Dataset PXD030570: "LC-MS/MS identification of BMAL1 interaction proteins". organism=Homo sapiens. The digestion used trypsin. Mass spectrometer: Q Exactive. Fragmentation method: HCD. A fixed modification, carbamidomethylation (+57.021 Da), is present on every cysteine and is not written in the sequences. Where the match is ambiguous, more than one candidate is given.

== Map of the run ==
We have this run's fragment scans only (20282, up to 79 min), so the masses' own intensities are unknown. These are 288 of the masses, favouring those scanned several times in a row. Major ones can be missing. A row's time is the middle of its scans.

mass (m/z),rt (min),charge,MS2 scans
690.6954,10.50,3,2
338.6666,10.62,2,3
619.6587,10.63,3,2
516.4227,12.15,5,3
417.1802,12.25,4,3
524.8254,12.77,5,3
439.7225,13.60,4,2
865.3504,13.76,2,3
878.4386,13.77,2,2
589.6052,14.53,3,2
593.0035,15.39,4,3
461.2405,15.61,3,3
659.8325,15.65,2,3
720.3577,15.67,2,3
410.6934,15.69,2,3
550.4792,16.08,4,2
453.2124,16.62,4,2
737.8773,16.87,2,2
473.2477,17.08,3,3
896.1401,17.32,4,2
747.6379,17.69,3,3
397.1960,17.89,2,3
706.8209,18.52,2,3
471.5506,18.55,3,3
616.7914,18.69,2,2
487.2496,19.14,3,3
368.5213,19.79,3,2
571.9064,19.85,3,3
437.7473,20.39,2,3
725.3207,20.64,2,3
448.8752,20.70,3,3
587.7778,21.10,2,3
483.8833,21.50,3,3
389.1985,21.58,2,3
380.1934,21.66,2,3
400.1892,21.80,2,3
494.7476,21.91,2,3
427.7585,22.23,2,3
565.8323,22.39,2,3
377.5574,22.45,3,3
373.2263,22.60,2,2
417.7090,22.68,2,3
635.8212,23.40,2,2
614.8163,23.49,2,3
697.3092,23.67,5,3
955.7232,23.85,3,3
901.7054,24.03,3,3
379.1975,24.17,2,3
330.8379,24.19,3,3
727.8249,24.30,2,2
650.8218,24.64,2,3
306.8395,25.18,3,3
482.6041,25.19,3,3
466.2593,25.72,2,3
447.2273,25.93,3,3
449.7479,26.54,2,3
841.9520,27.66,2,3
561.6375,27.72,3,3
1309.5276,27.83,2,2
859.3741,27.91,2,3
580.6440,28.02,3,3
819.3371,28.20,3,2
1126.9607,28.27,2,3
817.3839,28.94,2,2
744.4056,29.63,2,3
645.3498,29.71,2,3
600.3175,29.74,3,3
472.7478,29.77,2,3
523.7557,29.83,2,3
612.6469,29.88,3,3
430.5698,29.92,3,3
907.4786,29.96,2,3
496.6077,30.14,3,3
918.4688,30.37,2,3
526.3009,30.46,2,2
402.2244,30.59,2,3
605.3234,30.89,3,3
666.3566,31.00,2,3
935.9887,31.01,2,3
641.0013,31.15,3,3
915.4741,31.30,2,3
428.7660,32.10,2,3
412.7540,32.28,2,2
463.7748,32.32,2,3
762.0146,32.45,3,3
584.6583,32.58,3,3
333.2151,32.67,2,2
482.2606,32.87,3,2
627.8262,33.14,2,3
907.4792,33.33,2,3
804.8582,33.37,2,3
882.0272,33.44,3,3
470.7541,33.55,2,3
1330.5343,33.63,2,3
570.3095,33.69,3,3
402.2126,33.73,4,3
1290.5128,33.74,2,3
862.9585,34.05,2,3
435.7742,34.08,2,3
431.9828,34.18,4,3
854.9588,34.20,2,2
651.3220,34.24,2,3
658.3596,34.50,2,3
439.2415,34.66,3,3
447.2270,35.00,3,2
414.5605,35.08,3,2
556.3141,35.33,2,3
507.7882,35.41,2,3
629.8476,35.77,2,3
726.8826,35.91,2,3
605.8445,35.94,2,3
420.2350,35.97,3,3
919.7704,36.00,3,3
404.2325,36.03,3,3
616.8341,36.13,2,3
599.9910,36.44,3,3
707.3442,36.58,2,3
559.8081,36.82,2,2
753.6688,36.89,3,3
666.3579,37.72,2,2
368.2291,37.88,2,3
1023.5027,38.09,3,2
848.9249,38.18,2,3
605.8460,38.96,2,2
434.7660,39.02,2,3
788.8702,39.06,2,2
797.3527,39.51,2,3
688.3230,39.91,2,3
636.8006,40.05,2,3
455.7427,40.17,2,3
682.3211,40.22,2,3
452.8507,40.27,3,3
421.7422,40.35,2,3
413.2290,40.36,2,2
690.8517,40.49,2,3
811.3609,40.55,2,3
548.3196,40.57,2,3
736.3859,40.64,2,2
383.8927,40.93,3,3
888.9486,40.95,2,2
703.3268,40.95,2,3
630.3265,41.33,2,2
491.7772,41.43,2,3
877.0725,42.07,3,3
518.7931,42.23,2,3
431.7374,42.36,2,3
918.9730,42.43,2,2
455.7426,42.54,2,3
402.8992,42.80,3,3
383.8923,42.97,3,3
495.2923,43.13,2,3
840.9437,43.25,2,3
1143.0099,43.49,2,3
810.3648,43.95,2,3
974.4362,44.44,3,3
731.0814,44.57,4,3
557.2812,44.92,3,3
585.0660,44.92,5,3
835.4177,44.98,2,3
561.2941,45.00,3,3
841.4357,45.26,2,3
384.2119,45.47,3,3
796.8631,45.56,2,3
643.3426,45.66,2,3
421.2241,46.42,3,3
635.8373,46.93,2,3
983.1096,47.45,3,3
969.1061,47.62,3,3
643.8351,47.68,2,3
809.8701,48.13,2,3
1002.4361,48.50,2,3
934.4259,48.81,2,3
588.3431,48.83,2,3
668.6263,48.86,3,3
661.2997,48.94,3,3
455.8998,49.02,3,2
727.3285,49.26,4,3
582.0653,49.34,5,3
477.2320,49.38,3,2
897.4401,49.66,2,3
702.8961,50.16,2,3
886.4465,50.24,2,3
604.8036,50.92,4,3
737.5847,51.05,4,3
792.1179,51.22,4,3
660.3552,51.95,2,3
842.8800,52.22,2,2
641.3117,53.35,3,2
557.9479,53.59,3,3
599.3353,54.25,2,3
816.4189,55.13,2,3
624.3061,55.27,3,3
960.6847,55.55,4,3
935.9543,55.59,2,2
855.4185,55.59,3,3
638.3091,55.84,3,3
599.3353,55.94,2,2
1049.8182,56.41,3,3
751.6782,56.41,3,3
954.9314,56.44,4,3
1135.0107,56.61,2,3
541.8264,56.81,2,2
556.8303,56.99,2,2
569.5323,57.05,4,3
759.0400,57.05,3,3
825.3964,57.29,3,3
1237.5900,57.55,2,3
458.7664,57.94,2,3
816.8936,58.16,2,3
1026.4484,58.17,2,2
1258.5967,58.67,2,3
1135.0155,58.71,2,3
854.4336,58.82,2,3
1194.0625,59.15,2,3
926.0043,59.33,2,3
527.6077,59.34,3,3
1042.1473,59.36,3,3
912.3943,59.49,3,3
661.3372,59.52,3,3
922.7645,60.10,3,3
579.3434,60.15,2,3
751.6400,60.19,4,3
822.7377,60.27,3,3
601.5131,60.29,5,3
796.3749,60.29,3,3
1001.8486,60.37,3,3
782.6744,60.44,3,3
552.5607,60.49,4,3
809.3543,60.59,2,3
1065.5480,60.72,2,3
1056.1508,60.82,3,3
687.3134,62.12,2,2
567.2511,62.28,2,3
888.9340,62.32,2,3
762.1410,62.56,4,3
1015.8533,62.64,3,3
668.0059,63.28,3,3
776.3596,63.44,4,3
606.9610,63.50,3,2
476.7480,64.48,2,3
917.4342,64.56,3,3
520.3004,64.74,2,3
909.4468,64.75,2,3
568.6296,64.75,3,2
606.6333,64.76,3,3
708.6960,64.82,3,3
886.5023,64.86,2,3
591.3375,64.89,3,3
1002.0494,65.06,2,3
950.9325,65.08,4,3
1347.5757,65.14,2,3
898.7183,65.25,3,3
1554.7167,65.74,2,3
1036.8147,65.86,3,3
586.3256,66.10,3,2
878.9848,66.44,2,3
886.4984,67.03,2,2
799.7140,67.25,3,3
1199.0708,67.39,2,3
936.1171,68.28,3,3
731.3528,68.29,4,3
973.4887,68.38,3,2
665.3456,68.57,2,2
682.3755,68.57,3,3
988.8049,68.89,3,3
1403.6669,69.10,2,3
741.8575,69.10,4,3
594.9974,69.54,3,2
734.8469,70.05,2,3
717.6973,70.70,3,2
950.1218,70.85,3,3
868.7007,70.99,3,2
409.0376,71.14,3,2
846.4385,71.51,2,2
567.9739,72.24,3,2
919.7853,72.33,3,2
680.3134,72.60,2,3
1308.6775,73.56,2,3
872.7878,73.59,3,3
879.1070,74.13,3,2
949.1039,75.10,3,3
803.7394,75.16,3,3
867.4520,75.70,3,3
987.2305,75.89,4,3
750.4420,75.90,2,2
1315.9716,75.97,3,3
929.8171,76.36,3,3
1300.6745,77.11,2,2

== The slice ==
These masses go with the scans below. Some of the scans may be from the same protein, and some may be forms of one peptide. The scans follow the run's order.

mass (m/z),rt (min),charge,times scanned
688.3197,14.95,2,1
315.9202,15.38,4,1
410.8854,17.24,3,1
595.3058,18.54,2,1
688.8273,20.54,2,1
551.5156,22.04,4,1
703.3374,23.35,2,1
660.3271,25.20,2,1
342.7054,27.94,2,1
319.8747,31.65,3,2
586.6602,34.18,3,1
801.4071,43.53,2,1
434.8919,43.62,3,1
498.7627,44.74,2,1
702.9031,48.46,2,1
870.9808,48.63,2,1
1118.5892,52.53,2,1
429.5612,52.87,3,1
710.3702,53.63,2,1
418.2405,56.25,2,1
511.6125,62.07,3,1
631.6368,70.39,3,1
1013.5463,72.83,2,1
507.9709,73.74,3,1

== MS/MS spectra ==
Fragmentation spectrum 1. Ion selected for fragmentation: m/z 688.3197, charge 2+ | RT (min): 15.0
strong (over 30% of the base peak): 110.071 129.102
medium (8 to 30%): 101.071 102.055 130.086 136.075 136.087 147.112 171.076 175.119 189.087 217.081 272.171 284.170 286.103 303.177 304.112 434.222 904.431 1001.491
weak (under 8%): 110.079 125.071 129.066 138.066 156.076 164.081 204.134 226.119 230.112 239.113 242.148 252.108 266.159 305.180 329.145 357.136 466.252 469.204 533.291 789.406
What each peak is: 147.112: y1 +K, 204.134: y2 +G, 305.180: y3 +T, 434.222: y4 +E, 533.291: y5 +V, 789.406: y7 +QQ, 904.431: y8 +D, 1001.491: y9 +P, 217.081: b2 +TD, 304.112: b3 +S, 129.102: y1-H2O, 130.086: y1-NH3, 286.103: b3-H2O, 357.136: b4-H2O, 189.087: a2, 469.204: int(PDQQ), 101.071: imm. Q, 102.055: imm. E
Proposed peptide: TDSAPDQQVETGK
Certainty: confident

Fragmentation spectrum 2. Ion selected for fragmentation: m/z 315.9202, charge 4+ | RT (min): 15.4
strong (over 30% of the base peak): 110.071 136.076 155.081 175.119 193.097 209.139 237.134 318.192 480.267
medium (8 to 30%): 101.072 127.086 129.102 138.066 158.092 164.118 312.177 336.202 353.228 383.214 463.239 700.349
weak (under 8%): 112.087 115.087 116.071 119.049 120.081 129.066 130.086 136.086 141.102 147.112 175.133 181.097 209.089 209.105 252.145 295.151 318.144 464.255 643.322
What each peak is: 175.119: y1 +R, 312.177: y2 +H, 383.214: y3 +A, 480.267: y4 +P, 700.349: y6 +GY, 463.239: y8++ +QP, 237.134: b2 +HV, 336.202: b3 +V, 158.092: y1-NH3, 295.151: y2-NH3, 318.192: b3-H2O, 209.139: a2, 127.086: int(PG-CO), 155.081: int(PG), 318.144: int(PGY), 101.072: imm. Q, 110.071: imm. H, 112.087: imm. R-NH3, 136.076: imm. Y
Proposed peptide: HVVQPGYPAHR
Certainty: confident

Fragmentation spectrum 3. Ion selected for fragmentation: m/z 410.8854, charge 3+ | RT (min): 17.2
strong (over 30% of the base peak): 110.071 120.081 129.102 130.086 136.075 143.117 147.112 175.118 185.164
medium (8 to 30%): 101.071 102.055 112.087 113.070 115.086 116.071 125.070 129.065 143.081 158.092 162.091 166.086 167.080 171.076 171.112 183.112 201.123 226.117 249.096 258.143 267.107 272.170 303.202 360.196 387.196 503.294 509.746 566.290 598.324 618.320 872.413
What each peak is: 175.118: y1 +R, 503.294: y4 +SQL, 618.320: y5 +D, 509.746: y8++ +EDR, 566.290: y9++ +I, 158.092: y1-NH3, 872.413: y7-NH3, 185.164: a2, 101.071: imm. Q, 102.055: imm. E, 112.087: imm. R-NH3
Proposed peptide: VIEDRDSQLR
Certainty: confident

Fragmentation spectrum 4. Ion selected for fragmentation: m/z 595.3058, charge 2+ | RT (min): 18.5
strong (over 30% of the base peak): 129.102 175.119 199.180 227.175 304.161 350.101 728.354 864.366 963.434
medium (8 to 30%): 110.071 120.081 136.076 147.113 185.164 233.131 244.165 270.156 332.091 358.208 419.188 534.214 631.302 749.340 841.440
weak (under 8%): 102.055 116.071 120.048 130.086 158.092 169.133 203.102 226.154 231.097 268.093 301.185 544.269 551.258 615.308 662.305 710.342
What each peak is: 175.119: y1 +R, 304.161: y2 +E, 419.188: y3 +D, 534.214: y4 +D, 662.305: y5 +K, 749.340: y6 +S, 864.366: y7 +D, 963.434: y8 +V, 227.175: b2 +LL, 158.092: y1-NH3, 199.180: a2, 102.055: imm. E
Proposed peptide: LLVDSKDDER
Certainty: confident

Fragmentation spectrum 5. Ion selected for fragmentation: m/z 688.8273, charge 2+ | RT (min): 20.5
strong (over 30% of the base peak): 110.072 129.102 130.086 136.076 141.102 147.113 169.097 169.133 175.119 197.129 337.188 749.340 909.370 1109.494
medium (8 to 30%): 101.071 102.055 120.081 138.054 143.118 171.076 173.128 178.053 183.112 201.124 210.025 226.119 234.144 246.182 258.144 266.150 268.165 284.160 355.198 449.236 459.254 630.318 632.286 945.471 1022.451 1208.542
What each peak is: 147.113: y1 +K, 234.144: y2 +S, 449.236: y4 +NT, 749.340: y8, 909.370: y9 +C, 1022.451: y10 +I, 1109.494: y11 +S, 1208.542: y12 +V, 169.097: b2 +AP, 268.165: b3 +V, 355.198: b4 +S, 129.102: y1-H2O, 130.086: y1-NH3, 337.188: b4-H2O, 141.102: a2, 169.133: int(PV-CO), 173.128: int(SI-CO), 183.112: int(SI-H2O), 197.129: int(PV), 201.124: int(SI), 266.150: int(PVS-H2O), 284.160: int(PVS), 102.055: imm. E
Proposed peptide: APVSICGGGENTSK
Certainty: confident

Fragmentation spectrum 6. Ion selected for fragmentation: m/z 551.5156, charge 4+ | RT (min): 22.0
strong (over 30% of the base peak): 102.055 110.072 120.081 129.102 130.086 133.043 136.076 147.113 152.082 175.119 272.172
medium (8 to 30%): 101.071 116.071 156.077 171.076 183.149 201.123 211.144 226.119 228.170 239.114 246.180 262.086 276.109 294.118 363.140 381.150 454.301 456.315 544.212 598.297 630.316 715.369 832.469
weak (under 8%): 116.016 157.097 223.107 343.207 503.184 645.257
What each peak is: 147.113: y1 +K, 246.180: y2 +V, 456.315: y4 +PI, 832.469: y8, 294.118: b2 +[Acetyl]-HN, 381.150: b3 +S, 544.212: b4 +Y, 645.257: b5 +T, 503.184: b8++ +CEA, 129.102: y1-H2O, 130.086: y1-NH3, 228.170: y2-H2O, 276.109: b2-H2O, 363.140: b3-H2O, 152.082: a1, 183.149: int(PI-CO), 211.144: int(PI), 239.114: int(TH), 262.086: int(TC), 102.055: imm. E, 110.072: imm. H, 133.043: imm. C(cam), 136.076: imm. Y
Proposed peptide: [Acetyl]-HNSYTCEATHKTSTSPIVK
Certainty: fairly confident

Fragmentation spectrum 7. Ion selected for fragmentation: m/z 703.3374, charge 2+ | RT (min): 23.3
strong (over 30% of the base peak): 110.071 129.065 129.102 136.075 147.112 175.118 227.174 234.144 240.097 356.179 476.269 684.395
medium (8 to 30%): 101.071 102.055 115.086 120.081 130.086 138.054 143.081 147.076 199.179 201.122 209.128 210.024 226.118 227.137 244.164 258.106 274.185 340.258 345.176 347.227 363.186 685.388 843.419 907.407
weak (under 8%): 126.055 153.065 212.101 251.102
What each peak is: 147.112: y1 +K, 244.164: y2 +P, 907.407: y8, 258.106: b2 +[Acetyl]-SQ, 129.102: y1-H2O, 130.086: y1-NH3, 227.137: y2-NH3, 843.419: y8-CH4SO, 240.097: b2-H2O, 102.055: a1, 101.071: imm. Q
Proposed peptide: [Acetyl]-SQQLDSNVTM[Oxidation]PK
Certainty: tentative
Other candidates: VYQTMKYEESK - doubtful
Another sequence also explains some of the peaks.

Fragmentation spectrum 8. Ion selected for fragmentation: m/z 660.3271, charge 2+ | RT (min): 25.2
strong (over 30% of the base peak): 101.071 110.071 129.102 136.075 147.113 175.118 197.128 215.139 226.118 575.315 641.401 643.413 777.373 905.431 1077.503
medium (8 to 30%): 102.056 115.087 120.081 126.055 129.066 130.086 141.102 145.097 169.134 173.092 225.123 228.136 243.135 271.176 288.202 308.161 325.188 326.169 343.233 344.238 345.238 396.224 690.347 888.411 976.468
What each peak is: 175.118: y1 +R, 288.202: y2 +I, 575.315: y5 +ASE, 690.347: y6 +D, 777.373: y7 +S, 905.431: y8 +Q, 976.468: y9 +A, 243.135: b2 +EI, 271.176: y2-NH3, 888.411: y8-NH3, 225.123: b2-H2O, 326.169: b3-H2O, 102.056: a1, 215.139: a2, 101.071: imm. Q
Proposed peptide: EITAQSDASEIR
Certainty: confident

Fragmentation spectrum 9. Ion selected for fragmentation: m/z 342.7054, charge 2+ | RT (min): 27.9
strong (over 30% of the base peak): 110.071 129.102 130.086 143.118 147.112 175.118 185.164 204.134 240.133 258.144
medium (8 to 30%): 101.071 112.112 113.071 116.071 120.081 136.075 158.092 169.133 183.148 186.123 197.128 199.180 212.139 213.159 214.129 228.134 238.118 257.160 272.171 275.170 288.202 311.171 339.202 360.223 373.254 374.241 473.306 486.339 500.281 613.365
What each peak is: none made
Proposed peptide: no peptide assigned

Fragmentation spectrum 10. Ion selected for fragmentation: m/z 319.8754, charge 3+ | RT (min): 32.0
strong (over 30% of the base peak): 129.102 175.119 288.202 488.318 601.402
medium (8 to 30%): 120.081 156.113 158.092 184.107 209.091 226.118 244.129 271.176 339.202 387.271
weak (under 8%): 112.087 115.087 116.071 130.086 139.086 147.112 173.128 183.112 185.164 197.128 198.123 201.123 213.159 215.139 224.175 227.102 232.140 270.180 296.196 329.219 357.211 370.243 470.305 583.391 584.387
What each peak is: 175.119: y1 +R, 288.202: y2 +L, 387.271: y3 +V, 488.318: y4 +T, 601.402: y5 +L, 357.211: b3 +LDK, 158.092: y1-NH3, 271.176: y2-NH3, 370.243: y3-NH3, 470.305: y4-H2O, 583.391: y5-H2O, 339.202: b3-H2O, 201.123: a2, 329.219: a3, 185.164: int(VL-CO), 197.128: int(LT-H2O), 213.159: int(VL), 215.139: int(LT), 244.129: int(DK), 112.087: imm. R-NH3
Proposed peptide: LDKLTVLR
Certainty: fairly confident

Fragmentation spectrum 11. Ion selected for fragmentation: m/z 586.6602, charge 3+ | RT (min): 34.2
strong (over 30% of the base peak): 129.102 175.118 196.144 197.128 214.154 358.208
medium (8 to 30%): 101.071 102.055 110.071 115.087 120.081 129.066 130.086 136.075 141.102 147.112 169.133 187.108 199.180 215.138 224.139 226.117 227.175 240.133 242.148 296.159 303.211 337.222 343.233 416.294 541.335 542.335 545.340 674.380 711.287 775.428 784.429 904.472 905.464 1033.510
What each peak is: 175.118: y1 +R, 303.211: y2 +K, 416.294: y3 +L, 545.340: y4 +E, 674.380: y5 +E, 775.428: y6 +T, 904.472: y7 +E, 1033.510: y8 +E, 242.148: b2 +QI, 224.139: b2-H2O, 337.222: b3-H2O, 101.071: a1, 214.154: a2, 102.055: imm. E
Proposed peptide: QIILEKEETEELKR
Certainty: confident

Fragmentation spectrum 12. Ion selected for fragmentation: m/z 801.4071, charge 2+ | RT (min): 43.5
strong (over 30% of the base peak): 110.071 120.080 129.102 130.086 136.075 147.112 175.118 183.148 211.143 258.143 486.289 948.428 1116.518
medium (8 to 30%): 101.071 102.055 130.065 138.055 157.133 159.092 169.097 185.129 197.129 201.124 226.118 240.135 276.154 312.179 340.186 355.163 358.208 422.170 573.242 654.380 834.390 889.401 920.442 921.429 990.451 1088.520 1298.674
What each peak is: 147.112: y1 +K, 276.154: y2 +E, 486.289: y4 +PI, 654.380: y6 +PA, 948.428: b8, 1116.518: b10 +PA, 129.102: y1-H2O, 130.086: y1-NH3, 258.143: y2-H2O, 1088.520: a10, 340.186: int(PIE), 102.055: imm. E, 120.080: imm. F
Proposed peptide: [Acetyl]-CRVNSAAFPAPIEK
Certainty: doubtful

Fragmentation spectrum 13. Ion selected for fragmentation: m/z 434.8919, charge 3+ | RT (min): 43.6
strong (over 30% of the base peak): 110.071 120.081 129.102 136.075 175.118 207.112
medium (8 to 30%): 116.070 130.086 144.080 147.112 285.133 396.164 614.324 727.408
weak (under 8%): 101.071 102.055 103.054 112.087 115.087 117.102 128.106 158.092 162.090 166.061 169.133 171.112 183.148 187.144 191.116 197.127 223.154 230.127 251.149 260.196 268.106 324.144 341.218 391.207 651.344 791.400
What each peak is: 175.118: y1 +R, 791.400: y6, 158.092: y1-NH3, 614.324: y5-CH4SO, 727.408: y6-CH4SO, 101.071: imm. Q, 102.055: imm. E, 110.071: imm. H, 112.087: imm. R-NH3, 120.081: imm. F
Proposed peptide: VQFHLM[Oxidation]ELNR
Certainty: tentative

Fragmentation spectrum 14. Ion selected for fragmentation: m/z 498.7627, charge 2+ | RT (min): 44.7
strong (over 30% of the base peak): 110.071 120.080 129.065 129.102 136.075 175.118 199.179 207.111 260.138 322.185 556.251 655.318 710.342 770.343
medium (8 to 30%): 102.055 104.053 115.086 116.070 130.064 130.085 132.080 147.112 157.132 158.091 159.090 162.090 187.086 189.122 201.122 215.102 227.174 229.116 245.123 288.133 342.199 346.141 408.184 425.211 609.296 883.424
What each peak is: 175.118: y1 +R, 425.211: y3 +YS, 556.251: y4 +M, 655.318: y5 +V, 770.343: y6 +D, 883.424: y7 +L, 227.174: b2 +IL, 342.199: b3 +D, 158.091: y1-NH3, 245.123: y2-NH3, 408.184: y3-NH3, 199.179: a2, 201.122: int(LD-CO), 215.102: int(DV), 229.116: int(LD), 346.141: int(DVM), 104.053: imm. M, 136.075: imm. Y
Proposed peptide: ILDVMYSR
Certainty: confident

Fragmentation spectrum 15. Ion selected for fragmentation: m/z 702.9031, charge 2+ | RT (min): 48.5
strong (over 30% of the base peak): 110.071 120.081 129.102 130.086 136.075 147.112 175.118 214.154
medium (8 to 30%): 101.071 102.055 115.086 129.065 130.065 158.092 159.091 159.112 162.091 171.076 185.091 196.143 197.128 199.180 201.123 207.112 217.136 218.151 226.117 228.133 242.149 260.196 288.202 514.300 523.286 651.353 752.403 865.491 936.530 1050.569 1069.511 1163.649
What each peak is: 175.118: y1 +R, 288.202: y2 +I, 514.300: y4 +PE, 651.353: y5 +H, 752.403: y6 +T, 865.491: y7 +I, 936.530: y8 +A, 1050.569: y9 +N, 1163.649: y10 +L, 242.149: b2 +QL, 158.092: y1-NH3, 523.286: b5-NH3, 101.071: a1, 214.154: a2, 102.055: imm. E, 110.071: imm. H
Proposed peptide: QLLNAITHPEIR
Certainty: confident

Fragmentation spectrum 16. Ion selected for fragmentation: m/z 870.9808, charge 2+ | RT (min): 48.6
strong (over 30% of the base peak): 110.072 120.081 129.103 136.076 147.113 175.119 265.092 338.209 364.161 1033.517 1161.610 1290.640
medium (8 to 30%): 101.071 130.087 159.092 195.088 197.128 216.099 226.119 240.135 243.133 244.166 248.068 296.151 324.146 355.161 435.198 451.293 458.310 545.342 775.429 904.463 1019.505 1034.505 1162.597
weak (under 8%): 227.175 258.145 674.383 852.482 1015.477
Against scan 11, this peptide measures about 17.01 Da lighter. Recurring here: scan 11's y1, y4, y5, y6, y7 and y8.
What each peak is: 175.119: y1 +R, 545.342: y4 +ELK, 674.383: y5 +E, 775.429: y6 +T, 904.463: y7 +E, 1033.517: y8 +E, 1161.610: y9 +K, 1290.640: y10 +E, 338.209: b3 +[Gln->pyro-Glu]-QII, 451.293: b4 +L, 197.128: a2, 101.071: imm. Q
Proposed peptide: [Gln->pyro-Glu]-QIILEKEETEELKR
Certainty: fairly confident

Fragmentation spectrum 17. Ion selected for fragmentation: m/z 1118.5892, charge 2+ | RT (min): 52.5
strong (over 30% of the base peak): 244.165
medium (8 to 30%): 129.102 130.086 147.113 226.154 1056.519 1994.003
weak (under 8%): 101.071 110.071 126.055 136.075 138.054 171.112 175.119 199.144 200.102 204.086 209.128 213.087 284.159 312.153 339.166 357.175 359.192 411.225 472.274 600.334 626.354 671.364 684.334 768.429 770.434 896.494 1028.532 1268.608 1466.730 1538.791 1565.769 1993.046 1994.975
What each peak is: 147.113: y1 +K, 244.165: y2 +P, 359.192: y3 +D, 472.274: y4 +I, 600.334: y5 +Q, 671.364: y6 +A, 770.434: y7 +V, 626.354: b5, 768.429: b7 +AA, 896.494: b8 +Q, 1056.519: b9 +C, 1268.608: b11 +PD, 684.334: b12++ +V, 1466.730: b13 +V, 1993.046: b18, 129.102: y1-H2O, 130.086: y1-NH3, 226.154: y2-H2O, 1028.532: a9, 171.112: int(VA), 199.144: int(VV), 200.102: int(AQ), 213.087: int(PD), 312.153: int(PDV), 357.175: int(QID), 411.225: int(PDVV), 101.071: imm. Q
Proposed peptide: RVQIEAAQCPDVVVAQIDPK
Certainty: confident

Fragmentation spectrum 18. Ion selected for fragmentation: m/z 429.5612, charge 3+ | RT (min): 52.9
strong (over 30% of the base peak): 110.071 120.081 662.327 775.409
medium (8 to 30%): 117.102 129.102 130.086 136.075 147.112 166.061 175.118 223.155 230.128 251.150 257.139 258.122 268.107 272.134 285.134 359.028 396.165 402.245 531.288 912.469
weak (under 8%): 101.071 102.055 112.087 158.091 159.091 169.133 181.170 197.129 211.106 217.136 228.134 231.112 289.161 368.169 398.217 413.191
What each peak is: 175.118: y1 +R, 289.161: y2 +N, 402.245: y3 +L, 531.288: y4 +E, 662.327: y5 +M, 775.409: y6 +L, 912.469: y7 +H, 228.134: b2 +VQ, 158.091: y1-NH3, 272.134: y2-NH3, 257.139: y4-H2O++, 211.106: b2-NH3, 223.155: int(HL-CO), 251.150: int(HL), 285.134: int(FH), 398.217: int(FHL), 413.191: int(QFH), 101.071: imm. Q, 102.055: imm. E, 110.071: imm. H, 112.087: imm. R-NH3, 120.081: imm. F
Proposed peptide: VQFHLMELNR
Certainty: confident

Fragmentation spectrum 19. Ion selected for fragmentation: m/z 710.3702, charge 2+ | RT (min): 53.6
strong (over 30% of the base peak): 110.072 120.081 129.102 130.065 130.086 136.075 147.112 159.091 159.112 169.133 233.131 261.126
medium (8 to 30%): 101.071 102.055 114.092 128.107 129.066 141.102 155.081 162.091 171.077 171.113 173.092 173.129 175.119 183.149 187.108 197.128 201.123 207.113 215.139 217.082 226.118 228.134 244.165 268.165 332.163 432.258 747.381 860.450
What each peak is: 147.112: y1 +K, 747.381: y7, 261.126: b2 +M[Oxidation]L, 332.163: b3 +A, 129.102: y1-H2O, 130.086: y1-NH3, 197.128: b2-CH4SO, 268.165: b3-CH4SO, 233.131: a2, 102.055: imm. E
Proposed peptide: M[Oxidation]LAEVLGGINCVK
Certainty: fairly confident

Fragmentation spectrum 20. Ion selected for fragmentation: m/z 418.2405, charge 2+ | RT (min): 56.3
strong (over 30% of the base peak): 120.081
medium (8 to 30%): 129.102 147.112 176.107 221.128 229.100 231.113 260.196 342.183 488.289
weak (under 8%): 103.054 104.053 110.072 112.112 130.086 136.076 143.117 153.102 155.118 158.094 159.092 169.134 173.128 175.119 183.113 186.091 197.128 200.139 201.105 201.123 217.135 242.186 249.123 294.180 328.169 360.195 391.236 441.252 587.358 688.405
What each peak is: 147.112: y1 +K, 260.196: y2 +L, 391.236: y3 +M, 488.289: y4 +P, 587.358: y5 +V, 294.180: y5++, 688.405: y6 +T, 249.123: b2 +FT, 129.102: y1-H2O, 130.086: y1-NH3, 242.186: y2-H2O, 231.113: b2-H2O, 221.128: a2, 169.134: int(VP-CO), 173.128: int(TV-CO), 183.113: int(TV-H2O), 197.128: int(VP), 201.105: int(PM-CO), 201.123: int(TV), 229.100: int(PM), 328.169: int(VPM), 342.183: int(PML), 441.252: int(VPML), 104.053: imm. M, 120.081: imm. F
Proposed peptide: FTVPMLK
Certainty: confident

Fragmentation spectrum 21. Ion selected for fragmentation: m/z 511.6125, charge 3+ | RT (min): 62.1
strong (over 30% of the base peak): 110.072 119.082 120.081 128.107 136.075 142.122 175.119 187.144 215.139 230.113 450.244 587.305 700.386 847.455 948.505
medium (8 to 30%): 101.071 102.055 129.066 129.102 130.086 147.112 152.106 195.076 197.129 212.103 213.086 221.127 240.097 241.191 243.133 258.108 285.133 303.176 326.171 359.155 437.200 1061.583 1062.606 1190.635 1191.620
What each peak is: 175.119: y1 +R, 303.176: y2 +Q, 450.244: y3 +F, 587.305: y4 +H, 700.386: y5 +L, 847.455: y6 +F, 948.505: y7 +T, 1061.583: y8 +L, 1190.635: y9 +E, 215.139: b2 +IT, 197.129: b2-H2O, 326.171: b3-NH3, 187.144: a2, 212.103: int(TQ-H2O), 230.113: int(TQ), 240.097: int(QE-H2O), 243.133: int(EL), 258.108: int(QE), 285.133: int(HF), 359.155: int(TQE), 101.071: imm. Q, 102.055: imm. E, 110.072: imm. H, 120.081: imm. F
Proposed peptide: ITQELTFLHFQR
Certainty: confident

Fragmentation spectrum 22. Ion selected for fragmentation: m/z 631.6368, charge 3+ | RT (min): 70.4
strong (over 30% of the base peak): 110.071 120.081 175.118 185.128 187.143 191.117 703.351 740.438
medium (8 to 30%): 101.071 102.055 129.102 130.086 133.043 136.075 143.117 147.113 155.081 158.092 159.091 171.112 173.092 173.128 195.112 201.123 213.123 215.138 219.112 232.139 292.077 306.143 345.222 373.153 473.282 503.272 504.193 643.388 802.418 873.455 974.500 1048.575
What each peak is: 175.118: y1 +R, 503.272: y4 +AWA, 703.351: y6 +AE, 802.418: y7 +V, 873.455: y8 +A, 974.500: y9 +T, 213.123: b2 +[Acetyl]-AV, 373.153: b3 +C, 504.193: b4 +M, 158.092: y1-NH3, 195.112: b2-H2O, 185.128: a2, 102.055: imm. E, 133.043: imm. C(cam), 159.091: imm. W
Proposed peptide: [Acetyl]-AVCMLSNTTAVAEAWAR
Certainty: leaning

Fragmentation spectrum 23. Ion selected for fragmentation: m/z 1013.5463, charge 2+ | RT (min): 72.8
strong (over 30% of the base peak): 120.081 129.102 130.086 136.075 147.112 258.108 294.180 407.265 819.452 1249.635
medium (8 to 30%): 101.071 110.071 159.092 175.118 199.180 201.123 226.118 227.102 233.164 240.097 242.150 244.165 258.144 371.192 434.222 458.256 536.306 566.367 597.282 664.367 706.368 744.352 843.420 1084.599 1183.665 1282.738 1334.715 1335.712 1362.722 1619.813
What each peak is: 147.112: y1 +K, 434.222: y4 +GTE, 597.282: y5 +Y, 744.352: y6 +F, 843.420: y7 +V, 1084.599: b10, 1183.665: b11 +V, 1282.738: b12 +V, 129.102: y1-H2O, 130.086: y1-NH3, 258.144: y2-H2O, 199.180: a2, 201.123: int(IS), 120.081: imm. F, 136.075: imm. Y
Proposed peptide: IISSDRDLLAVVFYGTEK
Certainty: fairly confident

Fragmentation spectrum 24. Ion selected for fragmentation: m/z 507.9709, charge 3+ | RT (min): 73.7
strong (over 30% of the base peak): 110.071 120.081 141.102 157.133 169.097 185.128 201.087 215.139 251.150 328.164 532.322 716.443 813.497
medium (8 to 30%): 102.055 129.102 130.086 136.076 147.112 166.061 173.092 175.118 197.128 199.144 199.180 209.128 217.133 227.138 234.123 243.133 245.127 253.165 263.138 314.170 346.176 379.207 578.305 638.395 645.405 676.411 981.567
What each peak is: 263.138: y2 +PF, 532.322: y4 +IR, 645.405: y5 +I, 716.443: y6 +A, 813.497: y7 +P, 251.150: b2 +IH, 245.127: y2-H2O, 578.305: b5-H2O, 328.164: int(PFT-H2O), 346.176: int(PFT), 110.071: imm. H, 120.081: imm. F
Proposed peptide: IHPFTIPAIIRPF
Certainty: confident

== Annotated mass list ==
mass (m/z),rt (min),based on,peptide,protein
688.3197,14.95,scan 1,TDSAPDQQVETGK,ARHGAP21
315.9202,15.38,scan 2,HVVQPGYPAHR,DCAKD
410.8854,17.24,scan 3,VIEDRDSQLR,NUP93
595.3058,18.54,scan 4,LLVDSKDDER,GEMIN2
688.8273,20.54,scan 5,APVSICGGGENTSK,PJA1
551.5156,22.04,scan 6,[Acetyl]-HNSYTCEATHKTSTSPIVK,-
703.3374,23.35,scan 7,[Acetyl]-SQQLDSNVTM[Oxidation]PK (only a guess),"GEMIN2, if the peptide is right"
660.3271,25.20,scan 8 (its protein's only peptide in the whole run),EITAQSDASEIR,CLOCK (rests on one peptide)
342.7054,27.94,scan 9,no label,-
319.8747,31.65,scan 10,LDKLTVLR,BMAL1 (or a close relative)
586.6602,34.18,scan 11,QIILEKEETEELKR,XRCC6
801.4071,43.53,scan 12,[Acetyl]-CRVNSAAFPAPIEK (only a guess),-
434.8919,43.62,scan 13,VQFHLM[Oxidation]ELNR (uncertain),"FASTKD1, if the peptide is right"
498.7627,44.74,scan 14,ILDVMYSR,PRKDC
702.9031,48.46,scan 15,QLLNAITHPEIR,DCAKD
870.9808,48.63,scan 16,[Gln->pyro-Glu]-QIILEKEETEELKR,XRCC6
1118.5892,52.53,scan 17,RVQIEAAQCPDVVVAQIDPK,GEMIN2
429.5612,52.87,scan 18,VQFHLMELNR,FASTKD1
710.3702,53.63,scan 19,M[Oxidation]LAEVLGGINCVK,FASTKD1
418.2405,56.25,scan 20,FTVPMLK,XRCC6
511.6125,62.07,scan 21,ITQELTFLHFQR,FASTKD1
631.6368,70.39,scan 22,[Acetyl]-AVCMLSNTTAVAEAWAR (uncertain),"TUBA1C, if the peptide is right"
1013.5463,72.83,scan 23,IISSDRDLLAVVFYGTEK,XRCC6
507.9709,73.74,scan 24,IHPFTIPAIIRPF,FASTKD1

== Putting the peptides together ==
- Scans 2 and 15: 2 peptides of Dephospho-CoA kinase domain-containing protein (DCAKD, Q8WVC6). These scans cover residues 37-47 and 81-92 of its 231 residues.
- Scans 4 and 17: 2 peptides of Gem-associated protein 2 (GEMIN2, O14893). These scans cover residues 55-74 and 246-255 of its 280 residues. Scan 7 may belong here too.
- Scans 11, 16, 20 and 23: 3 peptides of X-ray repair cross-complementing protein 6 (XRCC6, P12956). These scans cover residues 75-92, 326-339 and 576-582 of its 609 residues.
- Scans 18, 19, 21 and 24: 4 peptides of FAST kinase domain-containing protein 1, mitochondrial (FASTKD1, Q53R41). These scans cover residues 381-392, 568-580, 658-667 and 706-718 of its 847 residues. Scan 13 may belong here too.